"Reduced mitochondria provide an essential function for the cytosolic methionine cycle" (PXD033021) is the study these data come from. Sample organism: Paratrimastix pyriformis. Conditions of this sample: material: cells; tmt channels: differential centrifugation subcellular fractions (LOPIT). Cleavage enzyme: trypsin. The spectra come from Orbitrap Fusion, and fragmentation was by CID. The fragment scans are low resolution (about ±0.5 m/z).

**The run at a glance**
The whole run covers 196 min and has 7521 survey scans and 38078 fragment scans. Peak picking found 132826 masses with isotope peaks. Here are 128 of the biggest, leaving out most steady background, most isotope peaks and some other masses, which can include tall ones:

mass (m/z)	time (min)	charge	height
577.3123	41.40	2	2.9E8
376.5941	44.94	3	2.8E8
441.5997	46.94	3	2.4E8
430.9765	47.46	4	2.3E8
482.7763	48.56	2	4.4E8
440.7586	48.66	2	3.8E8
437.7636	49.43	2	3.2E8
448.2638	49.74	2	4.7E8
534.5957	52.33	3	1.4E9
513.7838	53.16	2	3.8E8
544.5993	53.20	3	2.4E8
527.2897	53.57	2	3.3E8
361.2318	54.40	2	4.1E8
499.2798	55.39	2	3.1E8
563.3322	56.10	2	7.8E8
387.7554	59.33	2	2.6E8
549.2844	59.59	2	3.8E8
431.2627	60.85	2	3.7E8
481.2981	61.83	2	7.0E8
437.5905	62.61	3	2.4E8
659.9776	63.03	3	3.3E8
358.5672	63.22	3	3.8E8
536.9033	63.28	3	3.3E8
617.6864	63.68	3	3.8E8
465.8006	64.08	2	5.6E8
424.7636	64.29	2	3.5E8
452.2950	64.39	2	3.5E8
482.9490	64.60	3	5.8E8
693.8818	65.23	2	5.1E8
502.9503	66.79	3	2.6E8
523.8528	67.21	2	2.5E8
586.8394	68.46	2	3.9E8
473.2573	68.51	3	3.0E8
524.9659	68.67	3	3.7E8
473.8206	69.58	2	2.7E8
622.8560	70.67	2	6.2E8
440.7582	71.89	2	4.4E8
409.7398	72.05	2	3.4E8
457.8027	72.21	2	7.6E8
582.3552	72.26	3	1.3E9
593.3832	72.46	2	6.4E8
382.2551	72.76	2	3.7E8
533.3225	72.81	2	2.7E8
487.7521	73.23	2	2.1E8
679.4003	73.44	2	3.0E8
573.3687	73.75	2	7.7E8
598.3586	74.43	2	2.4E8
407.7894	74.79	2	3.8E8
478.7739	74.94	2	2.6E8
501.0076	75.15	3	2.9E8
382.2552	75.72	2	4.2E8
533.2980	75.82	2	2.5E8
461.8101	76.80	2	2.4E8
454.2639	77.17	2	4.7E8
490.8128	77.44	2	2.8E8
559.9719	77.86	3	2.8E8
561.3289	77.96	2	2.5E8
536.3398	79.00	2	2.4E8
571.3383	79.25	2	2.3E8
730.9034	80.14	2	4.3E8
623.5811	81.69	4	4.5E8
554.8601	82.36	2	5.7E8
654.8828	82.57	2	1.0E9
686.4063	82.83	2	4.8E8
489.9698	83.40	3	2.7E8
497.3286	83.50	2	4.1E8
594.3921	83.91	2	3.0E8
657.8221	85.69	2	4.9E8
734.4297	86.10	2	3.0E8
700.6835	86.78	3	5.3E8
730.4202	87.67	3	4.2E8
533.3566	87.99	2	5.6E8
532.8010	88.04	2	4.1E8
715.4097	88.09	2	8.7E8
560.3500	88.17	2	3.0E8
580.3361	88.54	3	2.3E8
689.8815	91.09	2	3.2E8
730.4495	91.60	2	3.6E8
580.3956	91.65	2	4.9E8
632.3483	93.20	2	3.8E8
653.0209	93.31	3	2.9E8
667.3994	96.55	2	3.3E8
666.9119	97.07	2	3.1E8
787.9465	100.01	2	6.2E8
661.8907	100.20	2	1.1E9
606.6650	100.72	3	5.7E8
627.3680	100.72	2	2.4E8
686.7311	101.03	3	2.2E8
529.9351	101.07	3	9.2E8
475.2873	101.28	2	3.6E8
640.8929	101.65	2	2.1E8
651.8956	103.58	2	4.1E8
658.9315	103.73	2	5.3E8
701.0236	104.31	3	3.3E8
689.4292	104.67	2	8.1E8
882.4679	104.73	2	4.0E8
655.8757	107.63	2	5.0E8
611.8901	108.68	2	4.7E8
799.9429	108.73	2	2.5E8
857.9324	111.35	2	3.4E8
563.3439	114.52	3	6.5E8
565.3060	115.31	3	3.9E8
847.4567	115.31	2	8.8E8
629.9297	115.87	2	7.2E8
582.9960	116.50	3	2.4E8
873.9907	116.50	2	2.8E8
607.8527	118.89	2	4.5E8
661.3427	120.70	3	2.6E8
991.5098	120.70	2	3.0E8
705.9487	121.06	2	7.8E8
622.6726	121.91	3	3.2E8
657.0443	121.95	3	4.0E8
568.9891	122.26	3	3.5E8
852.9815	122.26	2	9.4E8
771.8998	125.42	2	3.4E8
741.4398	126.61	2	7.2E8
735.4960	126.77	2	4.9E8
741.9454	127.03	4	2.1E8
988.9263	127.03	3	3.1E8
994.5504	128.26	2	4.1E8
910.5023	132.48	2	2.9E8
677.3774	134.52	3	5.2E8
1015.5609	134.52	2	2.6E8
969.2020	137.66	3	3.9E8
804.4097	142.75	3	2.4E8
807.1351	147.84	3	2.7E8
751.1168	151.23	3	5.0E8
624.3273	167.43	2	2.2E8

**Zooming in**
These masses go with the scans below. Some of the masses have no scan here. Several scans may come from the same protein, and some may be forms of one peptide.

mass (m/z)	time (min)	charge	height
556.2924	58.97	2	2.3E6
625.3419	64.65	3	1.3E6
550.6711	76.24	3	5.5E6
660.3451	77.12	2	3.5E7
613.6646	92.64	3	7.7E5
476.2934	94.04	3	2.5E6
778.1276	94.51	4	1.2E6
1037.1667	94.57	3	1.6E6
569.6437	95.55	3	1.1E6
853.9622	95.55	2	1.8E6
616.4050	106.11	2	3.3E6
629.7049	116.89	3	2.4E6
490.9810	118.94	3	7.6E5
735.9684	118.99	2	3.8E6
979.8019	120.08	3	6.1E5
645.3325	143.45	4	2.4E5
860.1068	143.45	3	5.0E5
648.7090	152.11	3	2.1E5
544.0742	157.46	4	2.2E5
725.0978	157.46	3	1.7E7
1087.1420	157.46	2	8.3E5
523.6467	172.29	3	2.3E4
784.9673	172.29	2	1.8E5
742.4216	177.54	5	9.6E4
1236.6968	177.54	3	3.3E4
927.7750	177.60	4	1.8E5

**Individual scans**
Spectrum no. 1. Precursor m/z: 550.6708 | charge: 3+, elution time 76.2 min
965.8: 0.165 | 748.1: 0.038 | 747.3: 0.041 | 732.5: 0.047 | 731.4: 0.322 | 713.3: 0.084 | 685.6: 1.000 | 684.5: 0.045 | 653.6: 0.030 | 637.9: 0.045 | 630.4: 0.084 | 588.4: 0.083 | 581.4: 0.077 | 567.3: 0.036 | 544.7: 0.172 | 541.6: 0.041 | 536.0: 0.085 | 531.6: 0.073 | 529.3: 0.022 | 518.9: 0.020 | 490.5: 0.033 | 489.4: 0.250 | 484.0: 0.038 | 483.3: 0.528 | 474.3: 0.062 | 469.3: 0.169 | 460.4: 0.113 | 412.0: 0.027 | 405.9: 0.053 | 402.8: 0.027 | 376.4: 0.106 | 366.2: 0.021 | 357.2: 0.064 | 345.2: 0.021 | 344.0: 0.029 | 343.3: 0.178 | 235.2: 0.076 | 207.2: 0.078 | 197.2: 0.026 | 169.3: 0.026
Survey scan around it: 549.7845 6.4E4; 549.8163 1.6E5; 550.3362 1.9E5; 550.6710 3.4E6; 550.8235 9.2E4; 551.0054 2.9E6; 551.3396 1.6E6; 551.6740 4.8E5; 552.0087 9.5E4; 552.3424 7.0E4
Interpreted peaks: y1+ 376.4, y2+ 489.4, y3+ 588.4, y4+ 685.6, y4++ 343.3, y5++ 412.0, y6++ 460.4, y10++ 653.6, b4+ 630.4, b5+ 731.4, b5++ 366.2, b7+ 965.8, b7++ 483.3, b9++ 581.4, b10++ 637.9, b5-H2O++ 357.2, b6-H2O++ 405.9, prec-H2O+++ 544.7, y2+ M+1 490.5, b5+ M+1 732.5
Assignment: (+229.16)-DSVVTPHPVLK(+229.16) [0.99]

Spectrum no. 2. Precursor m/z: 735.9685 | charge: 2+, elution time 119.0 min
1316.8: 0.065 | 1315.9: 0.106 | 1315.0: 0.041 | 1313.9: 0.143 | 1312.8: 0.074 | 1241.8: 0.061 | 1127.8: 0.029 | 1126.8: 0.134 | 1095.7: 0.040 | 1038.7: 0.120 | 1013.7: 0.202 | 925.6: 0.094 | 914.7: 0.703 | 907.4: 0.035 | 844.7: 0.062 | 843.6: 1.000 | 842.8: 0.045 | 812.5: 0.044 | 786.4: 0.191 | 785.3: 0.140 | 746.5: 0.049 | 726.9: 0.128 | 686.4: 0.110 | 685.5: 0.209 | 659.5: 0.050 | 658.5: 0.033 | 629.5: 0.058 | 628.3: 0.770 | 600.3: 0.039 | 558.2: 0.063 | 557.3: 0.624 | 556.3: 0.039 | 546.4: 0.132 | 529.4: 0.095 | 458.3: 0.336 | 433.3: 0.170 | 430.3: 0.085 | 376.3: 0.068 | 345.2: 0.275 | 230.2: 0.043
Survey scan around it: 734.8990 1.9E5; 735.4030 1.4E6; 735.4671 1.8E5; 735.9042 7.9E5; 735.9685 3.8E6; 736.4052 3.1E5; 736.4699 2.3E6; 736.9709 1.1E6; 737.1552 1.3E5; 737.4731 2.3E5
Interpreted peaks: y1+ 376.3, y2+ 433.3, y3+ 546.4, y4+ 659.5, y5+ 746.5, y6+ 843.6, y7+ 914.7, y8+ 1013.7, y9+ 1126.8, b1+ 345.2, b2+ 458.3, b3+ 557.3, b4+ 628.3, b6+ 812.5, b7+ 925.6, b8+ 1038.7, b9+ 1095.7, a2+ 430.3, a4+ 600.3, a3+ or y3-NH3+ 529.4, prec-H2O++ 726.9, b3+ M+1 558.2, b4+ M+1 629.5, y6+ M+1 844.7, y9+ M+1 1127.8
Assignment: (+229.16)-DLVAPSLLGK(+229.16) [0.99]

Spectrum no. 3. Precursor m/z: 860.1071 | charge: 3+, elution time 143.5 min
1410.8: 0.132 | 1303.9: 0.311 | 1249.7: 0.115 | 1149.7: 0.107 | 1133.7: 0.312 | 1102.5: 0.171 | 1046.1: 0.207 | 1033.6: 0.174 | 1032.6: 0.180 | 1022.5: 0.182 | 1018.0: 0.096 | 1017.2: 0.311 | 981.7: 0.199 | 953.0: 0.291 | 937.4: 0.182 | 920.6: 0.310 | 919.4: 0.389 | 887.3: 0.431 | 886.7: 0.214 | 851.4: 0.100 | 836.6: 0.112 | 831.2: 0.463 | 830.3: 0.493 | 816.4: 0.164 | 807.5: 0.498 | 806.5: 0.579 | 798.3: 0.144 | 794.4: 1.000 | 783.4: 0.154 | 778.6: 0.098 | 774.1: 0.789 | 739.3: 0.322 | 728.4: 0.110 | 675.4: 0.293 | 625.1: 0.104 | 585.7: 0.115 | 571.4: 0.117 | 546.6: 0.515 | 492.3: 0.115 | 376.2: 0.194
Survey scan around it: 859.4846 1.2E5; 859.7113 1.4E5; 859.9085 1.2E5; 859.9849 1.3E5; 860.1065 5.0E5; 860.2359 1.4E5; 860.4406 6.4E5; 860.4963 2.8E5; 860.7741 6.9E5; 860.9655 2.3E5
Interpreted peaks: y1+ 376.2, y4+ 675.4, y5+ 806.5, y6+ 919.4, y7+ 1032.6, y12++ 836.6, b2+ 492.3, b7+ 1022.5, b9++ 625.1, b11++ 774.1, b12++ 830.3, b13++ 887.3, b15++ 1017.2
Assignment: (+229.16)-FDSEQADNIC(+57.02)HLIMEGIK(+229.16) [0.99]

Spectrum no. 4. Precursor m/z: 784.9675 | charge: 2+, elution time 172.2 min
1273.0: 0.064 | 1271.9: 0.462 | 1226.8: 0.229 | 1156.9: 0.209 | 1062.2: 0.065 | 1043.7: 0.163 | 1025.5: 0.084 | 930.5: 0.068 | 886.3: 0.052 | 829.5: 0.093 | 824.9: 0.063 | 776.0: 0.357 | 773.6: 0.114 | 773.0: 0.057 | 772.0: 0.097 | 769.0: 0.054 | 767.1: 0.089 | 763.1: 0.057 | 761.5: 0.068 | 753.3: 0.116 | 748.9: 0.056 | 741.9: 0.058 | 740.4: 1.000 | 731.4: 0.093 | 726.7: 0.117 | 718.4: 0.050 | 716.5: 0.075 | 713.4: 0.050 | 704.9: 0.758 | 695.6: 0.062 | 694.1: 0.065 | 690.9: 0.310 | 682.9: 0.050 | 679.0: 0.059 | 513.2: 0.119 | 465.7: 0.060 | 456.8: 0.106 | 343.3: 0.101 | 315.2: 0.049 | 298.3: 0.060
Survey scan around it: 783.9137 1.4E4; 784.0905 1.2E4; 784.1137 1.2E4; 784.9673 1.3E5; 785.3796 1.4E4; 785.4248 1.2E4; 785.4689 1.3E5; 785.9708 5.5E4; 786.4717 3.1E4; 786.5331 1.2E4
Interpreted peaks: y3+ 298.3, y7+ 740.4, y11+ 1226.8, b1+ 343.3, b4+ 716.5, b5+ 829.5, b6+ 930.5, b7+ 1043.7, b8+ 1156.9, b9+ 1271.9, b10++ 704.9, a1+ 315.2, prec-H2O++ 776.0, b9+ M+1 1273.0
Assignment: (+229.16)-LPYLLTLLDHAA [0.99]

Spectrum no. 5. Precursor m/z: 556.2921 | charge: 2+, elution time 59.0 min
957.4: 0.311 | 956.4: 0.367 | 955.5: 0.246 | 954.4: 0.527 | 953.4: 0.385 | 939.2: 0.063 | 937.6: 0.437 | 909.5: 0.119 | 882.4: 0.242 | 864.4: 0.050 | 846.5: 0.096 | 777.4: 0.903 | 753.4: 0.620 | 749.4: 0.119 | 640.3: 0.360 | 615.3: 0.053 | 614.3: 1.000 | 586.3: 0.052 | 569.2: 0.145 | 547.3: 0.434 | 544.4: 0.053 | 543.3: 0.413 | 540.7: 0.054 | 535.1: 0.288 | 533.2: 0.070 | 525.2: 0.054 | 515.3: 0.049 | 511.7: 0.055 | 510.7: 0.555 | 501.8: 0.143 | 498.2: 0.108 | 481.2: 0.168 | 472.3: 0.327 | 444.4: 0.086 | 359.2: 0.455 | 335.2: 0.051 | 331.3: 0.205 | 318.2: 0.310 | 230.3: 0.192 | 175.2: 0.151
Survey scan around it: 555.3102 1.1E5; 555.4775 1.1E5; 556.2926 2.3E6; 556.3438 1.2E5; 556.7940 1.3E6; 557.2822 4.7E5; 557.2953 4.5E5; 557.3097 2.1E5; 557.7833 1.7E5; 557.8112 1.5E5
Interpreted peaks: y1+ 175.2, y2+ 335.2, y3+ 498.2, y4+ 569.2, y5+ 640.3, y6+ 753.4, b1+ 359.2, b2+ 472.3, b3+ 543.3, b4+ 614.3, b5+ 777.4, b6+ 937.6, y2-NH3+ 318.2, y3-NH3+ 481.2, b3-H2O+ 525.2, a1+ 331.3, a2+ 444.4, a3+ 515.3, a4+ 586.3, a6+ 909.5, prec-H2O++ 547.3, b3+ M+1 544.4, b4+ M+1 615.3
Assignment: (+229.16)-ELAAYC(+57.02)R [0.99]

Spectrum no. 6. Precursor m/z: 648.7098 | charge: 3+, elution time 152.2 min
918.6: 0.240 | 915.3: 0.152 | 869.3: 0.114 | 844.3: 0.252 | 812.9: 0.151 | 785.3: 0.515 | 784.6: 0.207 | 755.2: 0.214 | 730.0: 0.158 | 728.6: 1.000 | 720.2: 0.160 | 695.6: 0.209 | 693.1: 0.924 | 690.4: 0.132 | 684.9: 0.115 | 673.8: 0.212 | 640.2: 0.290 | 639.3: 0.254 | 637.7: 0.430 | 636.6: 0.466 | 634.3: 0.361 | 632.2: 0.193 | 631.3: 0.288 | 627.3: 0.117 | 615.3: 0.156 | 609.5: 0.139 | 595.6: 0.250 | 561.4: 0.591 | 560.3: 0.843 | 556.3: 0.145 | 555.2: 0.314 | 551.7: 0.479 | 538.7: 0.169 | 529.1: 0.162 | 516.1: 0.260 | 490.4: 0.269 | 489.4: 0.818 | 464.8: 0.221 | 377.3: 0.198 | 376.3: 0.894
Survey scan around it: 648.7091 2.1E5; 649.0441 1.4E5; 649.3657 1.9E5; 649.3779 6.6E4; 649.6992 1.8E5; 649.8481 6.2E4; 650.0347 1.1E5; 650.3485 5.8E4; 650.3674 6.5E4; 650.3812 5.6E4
Interpreted peaks: y1+ 376.3, y2+ 489.4, y3+ 560.3, y7++ 538.7, y8++ 595.6, y10++ 695.6, b5+ 555.2, b7+ 755.2, b11++ 636.6, b12++ 693.1, b13++ 728.6, b14++ 785.3, y1+ M+1 377.3, y2+ M+1 490.4, b5+ M+1 556.3
Assignment: NNINVAELFQQIAIK(+229.16) [0.99]

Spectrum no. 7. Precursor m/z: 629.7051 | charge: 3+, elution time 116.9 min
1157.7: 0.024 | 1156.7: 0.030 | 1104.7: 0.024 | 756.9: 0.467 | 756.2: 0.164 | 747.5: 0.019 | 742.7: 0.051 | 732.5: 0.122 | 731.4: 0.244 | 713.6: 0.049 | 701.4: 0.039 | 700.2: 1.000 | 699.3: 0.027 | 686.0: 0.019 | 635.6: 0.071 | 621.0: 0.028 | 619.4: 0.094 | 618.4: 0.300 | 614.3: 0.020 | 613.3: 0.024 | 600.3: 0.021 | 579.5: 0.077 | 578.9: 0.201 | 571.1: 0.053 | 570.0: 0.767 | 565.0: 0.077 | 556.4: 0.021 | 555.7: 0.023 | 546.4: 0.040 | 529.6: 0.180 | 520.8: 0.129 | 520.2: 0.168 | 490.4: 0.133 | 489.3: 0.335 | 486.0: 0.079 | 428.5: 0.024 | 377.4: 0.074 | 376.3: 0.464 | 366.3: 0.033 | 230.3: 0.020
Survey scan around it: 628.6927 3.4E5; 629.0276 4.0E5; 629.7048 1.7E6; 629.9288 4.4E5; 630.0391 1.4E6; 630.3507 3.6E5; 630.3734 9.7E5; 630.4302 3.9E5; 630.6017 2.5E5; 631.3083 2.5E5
Interpreted peaks: y1+ 376.3, y2+ 489.3, y3+ 618.4, y4+ 731.4, y4++ 366.3, b3+ 613.3, b5++ 428.5, b6++ 486.0, b7++ 529.6, b8+ 1156.7, b8++ 578.9, b9++ 635.6, b10++ 700.2, b11++ 756.9, y3-H2O+ 600.3, b7-H2O++ 520.2, b8-H2O++ 570.0, y1+ M+1 377.4, y2+ M+1 490.4, y3+ M+1 619.4, y4+ M+1 732.5, b8+ M+1 1157.7
Assignment: (+229.16)-HFVLEDSVLEIK(+229.16) [0.99]

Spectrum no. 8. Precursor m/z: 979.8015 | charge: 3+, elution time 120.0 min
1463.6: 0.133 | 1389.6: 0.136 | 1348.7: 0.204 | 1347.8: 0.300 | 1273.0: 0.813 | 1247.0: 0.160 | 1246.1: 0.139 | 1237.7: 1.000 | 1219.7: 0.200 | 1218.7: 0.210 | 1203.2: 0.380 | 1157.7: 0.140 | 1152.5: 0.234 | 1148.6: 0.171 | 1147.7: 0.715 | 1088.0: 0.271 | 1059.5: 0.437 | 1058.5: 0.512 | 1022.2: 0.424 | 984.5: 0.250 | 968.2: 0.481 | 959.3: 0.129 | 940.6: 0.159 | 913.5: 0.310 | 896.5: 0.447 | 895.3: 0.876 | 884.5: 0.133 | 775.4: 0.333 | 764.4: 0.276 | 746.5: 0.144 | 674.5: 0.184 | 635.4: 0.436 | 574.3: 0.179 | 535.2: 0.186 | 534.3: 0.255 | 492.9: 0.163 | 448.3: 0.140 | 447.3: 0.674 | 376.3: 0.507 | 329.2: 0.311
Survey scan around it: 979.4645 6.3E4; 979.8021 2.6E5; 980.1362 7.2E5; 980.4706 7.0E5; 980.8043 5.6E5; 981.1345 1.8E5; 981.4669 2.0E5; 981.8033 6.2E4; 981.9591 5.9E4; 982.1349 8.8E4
Interpreted peaks: y1+ 376.3, y2+ 447.3, y3+ 534.3, y4+ 635.4, y5+ 764.4, y7+ 1058.5, b1+ 329.2, b7+ 913.5, b8+ 984.5, b8++ 492.9, b9+ 1147.7, b9++ 574.3, b10+ 1218.7, b11+ 1347.8, b11++ 674.5, b13++ 775.4, b16++ 940.6, b17++ 1022.2, b18++ 1088.0, b19++ 1152.5, b21++ 1246.1, y5-H2O+ 746.5, y2+ M+1 448.3, y7+ M+1 1059.5, b9+ M+1 1148.6, b10+ M+1 1219.7, b11+ M+1 1348.7
Assignment: (+229.16)-VPASEAEAYAEDSGC(+57.02)IYMETSAK(+229.16) [0.99]

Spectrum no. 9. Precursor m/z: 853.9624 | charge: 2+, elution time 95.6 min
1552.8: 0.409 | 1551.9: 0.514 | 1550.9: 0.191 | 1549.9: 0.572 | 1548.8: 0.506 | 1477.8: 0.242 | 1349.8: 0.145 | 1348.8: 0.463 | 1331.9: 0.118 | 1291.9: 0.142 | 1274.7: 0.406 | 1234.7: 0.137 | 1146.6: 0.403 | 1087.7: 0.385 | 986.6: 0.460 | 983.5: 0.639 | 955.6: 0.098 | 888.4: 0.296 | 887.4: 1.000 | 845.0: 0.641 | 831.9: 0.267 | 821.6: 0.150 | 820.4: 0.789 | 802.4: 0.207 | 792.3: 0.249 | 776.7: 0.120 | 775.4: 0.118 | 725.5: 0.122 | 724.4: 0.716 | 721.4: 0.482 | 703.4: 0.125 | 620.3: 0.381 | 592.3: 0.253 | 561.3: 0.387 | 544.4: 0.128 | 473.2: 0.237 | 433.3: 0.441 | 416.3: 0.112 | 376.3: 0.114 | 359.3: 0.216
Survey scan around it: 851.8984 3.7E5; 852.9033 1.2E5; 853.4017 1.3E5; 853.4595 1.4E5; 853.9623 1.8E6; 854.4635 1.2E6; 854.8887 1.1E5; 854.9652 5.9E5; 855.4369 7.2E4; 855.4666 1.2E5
Interpreted peaks: y1+ 376.3, y2+ 433.3, y3+ 561.3, y4+ 724.4, y5+ 887.4, y6+ 986.6, y7+ 1087.7, y8+ 1234.7, y10+ 1348.8, b1+ 359.3, b2+ 416.3, b3+ 473.2, b4+ 620.3, b5+ 721.4, b6+ 820.4, b7+ 983.5, b8+ 1146.6, b9+ 1274.7, b5-H2O+ 703.4, b6-H2O+ 802.4, a4+ 592.3, a7+ 955.6, y3-NH3+ or y7++ 544.4, prec-H2O++ 845.0, y4+ M+1 725.5, b6+ M+1 821.6, y5+ M+1 888.4, y10+ M+1 1349.8
Assignment: (+229.16)-EGGFTVYYQGK(+229.16) [0.99]

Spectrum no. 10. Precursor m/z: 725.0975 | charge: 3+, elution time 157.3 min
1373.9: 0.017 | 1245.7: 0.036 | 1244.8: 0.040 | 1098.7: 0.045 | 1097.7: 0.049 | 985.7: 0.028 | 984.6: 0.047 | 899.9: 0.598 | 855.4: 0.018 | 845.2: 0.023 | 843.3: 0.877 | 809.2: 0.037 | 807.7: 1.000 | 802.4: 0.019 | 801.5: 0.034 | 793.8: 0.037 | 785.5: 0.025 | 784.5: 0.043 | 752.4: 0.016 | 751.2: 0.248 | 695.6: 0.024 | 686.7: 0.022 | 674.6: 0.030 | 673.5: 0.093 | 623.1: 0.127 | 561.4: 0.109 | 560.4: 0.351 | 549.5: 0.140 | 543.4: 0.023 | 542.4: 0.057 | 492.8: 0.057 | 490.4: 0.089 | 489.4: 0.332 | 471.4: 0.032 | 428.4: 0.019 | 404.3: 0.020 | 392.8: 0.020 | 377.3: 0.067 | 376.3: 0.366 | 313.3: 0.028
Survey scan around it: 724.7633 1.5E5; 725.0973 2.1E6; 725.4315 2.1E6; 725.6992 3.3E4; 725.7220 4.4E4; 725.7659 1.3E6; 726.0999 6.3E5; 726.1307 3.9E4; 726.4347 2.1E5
Against scan 6, this peptide measures about 229.16 Da heavier. The peaks in common include that scan's y1+, y2+, y3+ and y10++. Shifted by that mass, divided by the ion's charge: that scan's b5+ to 784.5, b7+ to 984.6, b11++ to 751.2, b12++ to 807.7, b13++ to 843.3.
Interpreted peaks: y1+ 376.3, y2+ 489.4, y3+ 560.4, y4+ 673.5, y5+ 801.5, y10++ 695.6, b5+ 784.5, b6+ 855.4, b7+ 984.6, b7++ 492.8, b8+ 1097.7, b8++ 549.5, b9+ 1244.8, b9++ 623.1, b11++ 751.2, b12++ 807.7, b13++ 843.3, b14++ 899.9, y2-H2O+ 471.4, y3-H2O+ 542.4, y1+ M+1 377.3, y2+ M+1 490.4, y3+ M+1 561.4, y4+ M+1 674.6, b5+ M+1 785.5, y5+ M+1 802.4, b7+ M+1 985.7, b9+ M+1 1245.7
Assignment: (+229.16)-NNINVAELFQQIAIK(+229.16) [0.99]

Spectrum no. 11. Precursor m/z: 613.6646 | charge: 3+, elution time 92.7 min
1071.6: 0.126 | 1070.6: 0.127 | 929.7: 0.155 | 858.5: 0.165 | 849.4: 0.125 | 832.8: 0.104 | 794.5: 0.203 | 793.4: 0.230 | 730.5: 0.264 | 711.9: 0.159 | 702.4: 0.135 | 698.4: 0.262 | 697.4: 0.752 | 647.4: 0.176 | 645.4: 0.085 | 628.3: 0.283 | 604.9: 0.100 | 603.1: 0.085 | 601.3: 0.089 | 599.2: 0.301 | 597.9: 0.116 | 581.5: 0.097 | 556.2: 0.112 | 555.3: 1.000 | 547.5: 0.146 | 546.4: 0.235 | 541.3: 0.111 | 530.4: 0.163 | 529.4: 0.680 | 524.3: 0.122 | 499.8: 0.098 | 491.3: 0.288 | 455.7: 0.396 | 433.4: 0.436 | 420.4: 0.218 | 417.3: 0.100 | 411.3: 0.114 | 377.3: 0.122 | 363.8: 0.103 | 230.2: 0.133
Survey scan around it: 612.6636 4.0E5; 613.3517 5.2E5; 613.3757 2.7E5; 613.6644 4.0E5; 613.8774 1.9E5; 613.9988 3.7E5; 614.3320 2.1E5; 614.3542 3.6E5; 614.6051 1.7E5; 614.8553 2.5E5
Interpreted peaks: y3+ 417.3, y4+ 546.4, y6+ 730.5, y7+ 858.5, y8+ 929.7, b4++ 363.8, b5++ 420.4, b6++ 455.7, b7++ 491.3, b8++ 555.3, b10++ 647.4, b11++ 711.9, y4-NH3+ 529.4, b9-H2O++ 603.1, y4-NH3+ M+1 530.4
Assignment: (+229.16)-EHETLAAQIAELER [0.99]

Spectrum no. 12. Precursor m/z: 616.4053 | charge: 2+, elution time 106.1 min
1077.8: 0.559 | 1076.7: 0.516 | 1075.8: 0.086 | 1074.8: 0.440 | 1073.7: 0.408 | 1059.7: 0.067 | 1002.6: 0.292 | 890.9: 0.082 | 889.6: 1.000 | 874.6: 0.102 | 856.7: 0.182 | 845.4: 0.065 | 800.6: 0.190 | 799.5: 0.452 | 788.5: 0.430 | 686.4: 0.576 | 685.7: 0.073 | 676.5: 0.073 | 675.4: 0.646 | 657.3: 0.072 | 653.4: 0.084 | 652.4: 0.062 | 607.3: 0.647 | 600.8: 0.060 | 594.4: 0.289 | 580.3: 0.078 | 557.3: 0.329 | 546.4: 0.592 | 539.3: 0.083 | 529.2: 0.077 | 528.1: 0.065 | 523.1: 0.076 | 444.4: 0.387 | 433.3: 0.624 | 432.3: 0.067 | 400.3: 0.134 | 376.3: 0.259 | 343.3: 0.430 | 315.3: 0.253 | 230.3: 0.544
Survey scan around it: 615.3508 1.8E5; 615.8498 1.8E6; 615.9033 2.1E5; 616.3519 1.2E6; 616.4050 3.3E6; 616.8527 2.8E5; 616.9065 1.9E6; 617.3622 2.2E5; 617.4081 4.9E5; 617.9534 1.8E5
Interpreted peaks: y1+ 376.3, y2+ 433.3, y3+ 546.4, y4+ 675.4, y5+ 788.5, y6+ 889.6, b1+ 343.3, b2+ 444.4, b3+ 557.3, b4+ 686.4, b5+ 799.5, b6+ 856.7, b3-H2O+ 539.3, a1+ 315.3, prec-H2O++ 607.3, y4+ M+1 676.5, b5+ M+1 800.6
Assignment: (+229.16)-LTIELGK(+229.16) [0.99]

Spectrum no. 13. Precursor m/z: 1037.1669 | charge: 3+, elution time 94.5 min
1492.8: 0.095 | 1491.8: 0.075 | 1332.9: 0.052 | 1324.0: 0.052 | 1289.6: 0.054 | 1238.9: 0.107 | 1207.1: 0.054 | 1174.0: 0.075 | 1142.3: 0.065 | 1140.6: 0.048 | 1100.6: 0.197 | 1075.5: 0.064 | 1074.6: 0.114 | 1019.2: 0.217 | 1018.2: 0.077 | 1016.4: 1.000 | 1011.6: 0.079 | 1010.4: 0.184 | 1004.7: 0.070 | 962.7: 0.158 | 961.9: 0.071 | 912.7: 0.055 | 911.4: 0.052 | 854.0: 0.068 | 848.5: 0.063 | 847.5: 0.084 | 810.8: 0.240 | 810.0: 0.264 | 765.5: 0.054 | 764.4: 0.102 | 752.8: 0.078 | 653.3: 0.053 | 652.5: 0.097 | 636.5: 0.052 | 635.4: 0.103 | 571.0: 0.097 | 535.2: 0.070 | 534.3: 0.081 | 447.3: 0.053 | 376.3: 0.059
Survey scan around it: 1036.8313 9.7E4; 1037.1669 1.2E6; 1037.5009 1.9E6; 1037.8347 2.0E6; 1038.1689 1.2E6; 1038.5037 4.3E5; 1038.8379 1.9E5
Compared with scan 8, the neutral mass is about 172.10 Da heavier. The peaks in common include that scan's y1+, y2+, y3+, y4+ and y5+.
Interpreted peaks: y1+ 376.3, y2+ 447.3, y3+ 534.3, y4+ 635.4, y5+ 764.4, y6+ 911.4, y7+ 1074.6, y11+ 1491.8, b9+ 1140.6, b9++ 571.0, b10++ 652.5, b13++ 810.0, b16++ 961.9, y5+ M+1 765.5, y7+ M+1 1075.5
Assignment: (+229.16)-RVPASEAEAYAEDSGC(+57.02)IYM(+15.99)ETSAK(+229.16) [0.99]

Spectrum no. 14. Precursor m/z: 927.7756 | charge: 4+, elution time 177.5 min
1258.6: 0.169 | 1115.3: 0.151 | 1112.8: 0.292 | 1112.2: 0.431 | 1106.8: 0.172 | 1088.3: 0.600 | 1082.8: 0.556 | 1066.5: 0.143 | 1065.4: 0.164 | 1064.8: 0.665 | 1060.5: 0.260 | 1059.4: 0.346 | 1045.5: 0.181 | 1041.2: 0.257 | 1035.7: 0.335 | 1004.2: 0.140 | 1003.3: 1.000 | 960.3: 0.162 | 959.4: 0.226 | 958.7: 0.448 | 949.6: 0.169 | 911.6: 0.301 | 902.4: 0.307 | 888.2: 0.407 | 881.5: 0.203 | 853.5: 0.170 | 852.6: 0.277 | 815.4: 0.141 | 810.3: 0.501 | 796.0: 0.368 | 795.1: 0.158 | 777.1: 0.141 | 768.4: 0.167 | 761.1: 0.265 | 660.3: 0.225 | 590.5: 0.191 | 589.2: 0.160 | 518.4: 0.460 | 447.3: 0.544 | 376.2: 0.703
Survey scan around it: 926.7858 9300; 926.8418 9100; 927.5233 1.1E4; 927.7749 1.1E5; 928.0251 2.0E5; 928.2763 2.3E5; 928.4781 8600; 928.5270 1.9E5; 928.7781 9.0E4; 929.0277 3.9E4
Interpreted peaks: y1+ 376.2, y2+ 447.3, y3+ 518.4, y4+ 589.2, y5+ 660.3, y16++ 852.6, y17++ 888.2, b5+ 768.4, b6+ 881.5, b17++ 1003.3, b16-H2O++ 958.7, y10+ or y20++ 1045.5
Assignment: (+229.16)-ALQLLLANNPELVDSLANPQTFATVGGAAAAAK(+229.16) [0.90]

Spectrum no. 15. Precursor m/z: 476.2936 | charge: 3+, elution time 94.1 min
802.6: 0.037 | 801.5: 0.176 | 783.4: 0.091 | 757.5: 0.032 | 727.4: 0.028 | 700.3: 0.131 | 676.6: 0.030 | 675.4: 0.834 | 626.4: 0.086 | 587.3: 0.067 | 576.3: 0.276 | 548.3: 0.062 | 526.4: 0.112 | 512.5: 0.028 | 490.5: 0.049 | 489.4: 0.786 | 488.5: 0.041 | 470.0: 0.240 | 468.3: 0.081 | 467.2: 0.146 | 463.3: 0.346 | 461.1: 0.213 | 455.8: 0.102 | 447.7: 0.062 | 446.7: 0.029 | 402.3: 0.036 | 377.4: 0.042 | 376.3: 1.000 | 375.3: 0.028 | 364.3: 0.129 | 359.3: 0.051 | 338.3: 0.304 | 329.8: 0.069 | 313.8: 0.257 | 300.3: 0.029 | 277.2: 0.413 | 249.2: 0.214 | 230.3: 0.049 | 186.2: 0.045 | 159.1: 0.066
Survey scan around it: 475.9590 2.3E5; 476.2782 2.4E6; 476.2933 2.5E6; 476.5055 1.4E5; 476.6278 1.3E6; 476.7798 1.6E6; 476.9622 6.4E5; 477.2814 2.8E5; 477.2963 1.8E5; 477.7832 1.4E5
Interpreted peaks: y1+ 376.3, y2+ 489.4, y3+ 626.4, y3++ 313.8, y4+ 727.4, y4++ 364.3, b3+ 587.3, b4+ 700.3, b5+ 801.5, b6++ 470.0, b7++ 526.4, b5-H2O+ 783.4, y1+ M+1 377.4, y2+ M+1 490.5, b5+ M+1 802.6
Assignment: (+229.16)-EDILTHLK(+229.16) [0.99]

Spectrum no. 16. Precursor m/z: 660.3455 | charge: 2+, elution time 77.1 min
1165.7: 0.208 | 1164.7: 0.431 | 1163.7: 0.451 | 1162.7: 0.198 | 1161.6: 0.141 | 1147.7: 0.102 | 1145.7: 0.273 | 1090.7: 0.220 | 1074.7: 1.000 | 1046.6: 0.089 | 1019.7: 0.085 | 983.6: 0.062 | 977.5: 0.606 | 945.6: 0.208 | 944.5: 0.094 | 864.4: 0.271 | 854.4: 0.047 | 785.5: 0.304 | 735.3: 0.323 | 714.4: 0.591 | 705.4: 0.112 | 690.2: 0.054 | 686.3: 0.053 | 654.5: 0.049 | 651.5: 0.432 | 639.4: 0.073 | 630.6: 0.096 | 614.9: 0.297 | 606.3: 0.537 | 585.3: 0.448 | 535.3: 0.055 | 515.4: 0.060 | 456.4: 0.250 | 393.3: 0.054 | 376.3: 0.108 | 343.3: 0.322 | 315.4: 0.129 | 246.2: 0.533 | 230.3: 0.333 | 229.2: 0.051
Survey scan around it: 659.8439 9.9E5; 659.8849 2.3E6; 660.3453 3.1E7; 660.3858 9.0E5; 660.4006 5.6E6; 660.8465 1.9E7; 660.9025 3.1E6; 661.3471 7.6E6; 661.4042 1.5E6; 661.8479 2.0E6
Interpreted peaks: y2+ 246.2, y4+ 535.3, y5+ 606.3, y6+ 735.3, y7+ 864.4, y8+ 977.5, b1+ 343.3, b2+ 456.4, b3+ 585.3, b4+ 714.4, b5+ 785.5, b6+ 945.6, b7+ 1074.7, b8+ 1145.7, y2-NH3+ 229.2, a1+ 315.4, a7+ 1046.6, prec-H2O++ 651.5
Assignment: (+229.16)-LLEEAC(+57.02)EAR [0.99]

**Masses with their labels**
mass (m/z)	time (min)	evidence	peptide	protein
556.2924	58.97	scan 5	(+229.16)-ELAAYC(+57.02)R	CRE-RME-8 protein (A0ABQ8UXX0)
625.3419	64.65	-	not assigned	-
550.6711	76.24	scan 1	(+229.16)-DSVVTPHPVLK(+229.16)	Glycyl-tRNA synthetase 1 (A0ABQ8UH56)
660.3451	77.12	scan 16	(+229.16)-LLEEAC(+57.02)EAR	Glycyl-tRNA synthetase 1 (A0ABQ8UH56)
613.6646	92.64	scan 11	(+229.16)-EHETLAAQIAELER	Glycyl-tRNA synthetase 1 (A0ABQ8UH56)
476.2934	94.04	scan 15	(+229.16)-EDILTHLK(+229.16)	CRE-RME-8 protein (A0ABQ8UXX0)
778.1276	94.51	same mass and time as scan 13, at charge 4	(+229.16)-RVPASEAEAYAEDSGC(+57.02)IYM(+15.99)ETSAK(+229.16)	Ras-related protein Rab-5C (A0ABQ8UWB4)
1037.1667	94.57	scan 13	(+229.16)-RVPASEAEAYAEDSGC(+57.02)IYM(+15.99)ETSAK(+229.16)	Ras-related protein Rab-5C (A0ABQ8UWB4)
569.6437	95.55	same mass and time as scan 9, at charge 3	(+229.16)-EGGFTVYYQGK(+229.16)	CRE-RME-8 protein (A0ABQ8UXX0)
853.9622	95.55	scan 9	(+229.16)-EGGFTVYYQGK(+229.16)	CRE-RME-8 protein (A0ABQ8UXX0)
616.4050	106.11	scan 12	(+229.16)-LTIELGK(+229.16)	CRE-RME-8 protein (A0ABQ8UXX0)
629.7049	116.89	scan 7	(+229.16)-HFVLEDSVLEIK(+229.16)	Glycyl-tRNA synthetase 1 (A0ABQ8UH56)
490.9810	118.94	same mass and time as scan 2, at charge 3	(+229.16)-DLVAPSLLGK(+229.16)	CRE-RME-8 protein (A0ABQ8UXX0)
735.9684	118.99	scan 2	(+229.16)-DLVAPSLLGK(+229.16)	CRE-RME-8 protein (A0ABQ8UXX0)
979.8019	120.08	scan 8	(+229.16)-VPASEAEAYAEDSGC(+57.02)IYMETSAK(+229.16)	Ras-related protein Rab-5C (A0ABQ8UWB4)
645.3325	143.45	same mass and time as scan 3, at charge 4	(+229.16)-FDSEQADNIC(+57.02)HLIMEGIK(+229.16)	CRE-RME-8 protein (A0ABQ8UXX0)
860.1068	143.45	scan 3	(+229.16)-FDSEQADNIC(+57.02)HLIMEGIK(+229.16)	CRE-RME-8 protein (A0ABQ8UXX0)
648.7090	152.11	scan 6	NNINVAELFQQIAIK(+229.16)	Ras-related protein Rab-5C (A0ABQ8UWB4)
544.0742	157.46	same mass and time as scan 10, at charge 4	(+229.16)-NNINVAELFQQIAIK(+229.16)	Ras-related protein Rab-5C (A0ABQ8UWB4)
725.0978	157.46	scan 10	(+229.16)-NNINVAELFQQIAIK(+229.16)	Ras-related protein Rab-5C (A0ABQ8UWB4)
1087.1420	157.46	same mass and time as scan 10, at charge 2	(+229.16)-NNINVAELFQQIAIK(+229.16)	Ras-related protein Rab-5C (A0ABQ8UWB4)
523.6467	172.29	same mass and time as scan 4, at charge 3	(+229.16)-LPYLLTLLDHAA	CRE-RME-8 protein (A0ABQ8UXX0)
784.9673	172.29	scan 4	(+229.16)-LPYLLTLLDHAA	CRE-RME-8 protein (A0ABQ8UXX0)
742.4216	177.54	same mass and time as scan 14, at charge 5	(+229.16)-ALQLLLANNPELVDSLANPQTFATVGGAAAAAK(+229.16)	CRE-RME-8 protein (A0ABQ8UXX0)
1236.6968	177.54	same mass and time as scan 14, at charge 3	(+229.16)-ALQLLLANNPELVDSLANPQTFATVGGAAAAAK(+229.16)	CRE-RME-8 protein (A0ABQ8UXX0)
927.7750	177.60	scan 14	(+229.16)-ALQLLLANNPELVDSLANPQTFATVGGAAAAAK(+229.16)	CRE-RME-8 protein (A0ABQ8UXX0)

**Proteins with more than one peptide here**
- Scans 1, 7, 11 and 16: 4 peptides of Glycyl-tRNA synthetase 1 (PAPYR_6673, A0ABQ8UH56). These scans cover residues 53-75, 100-108 and 133-146 of its 184 residues.
- Scans 2, 3, 4, 5, 9, 12, 14 and 15: 8 peptides of CRE-RME-8 protein (PAPYR_609, A0ABQ8UXX0). These scans cover residues 56-66, 78-85, 177-194, 539-548, 1142-1148, 1553-1559, 1748-1759 and 2059-2091 of its 2511 residues.
- Scans 6, 8, 10 and 13: 3 peptides of Ras-related protein Rab-5C (PAPYR_1535, A0ABQ8UWB4). These scans cover residues 128-166 of its 196 residues.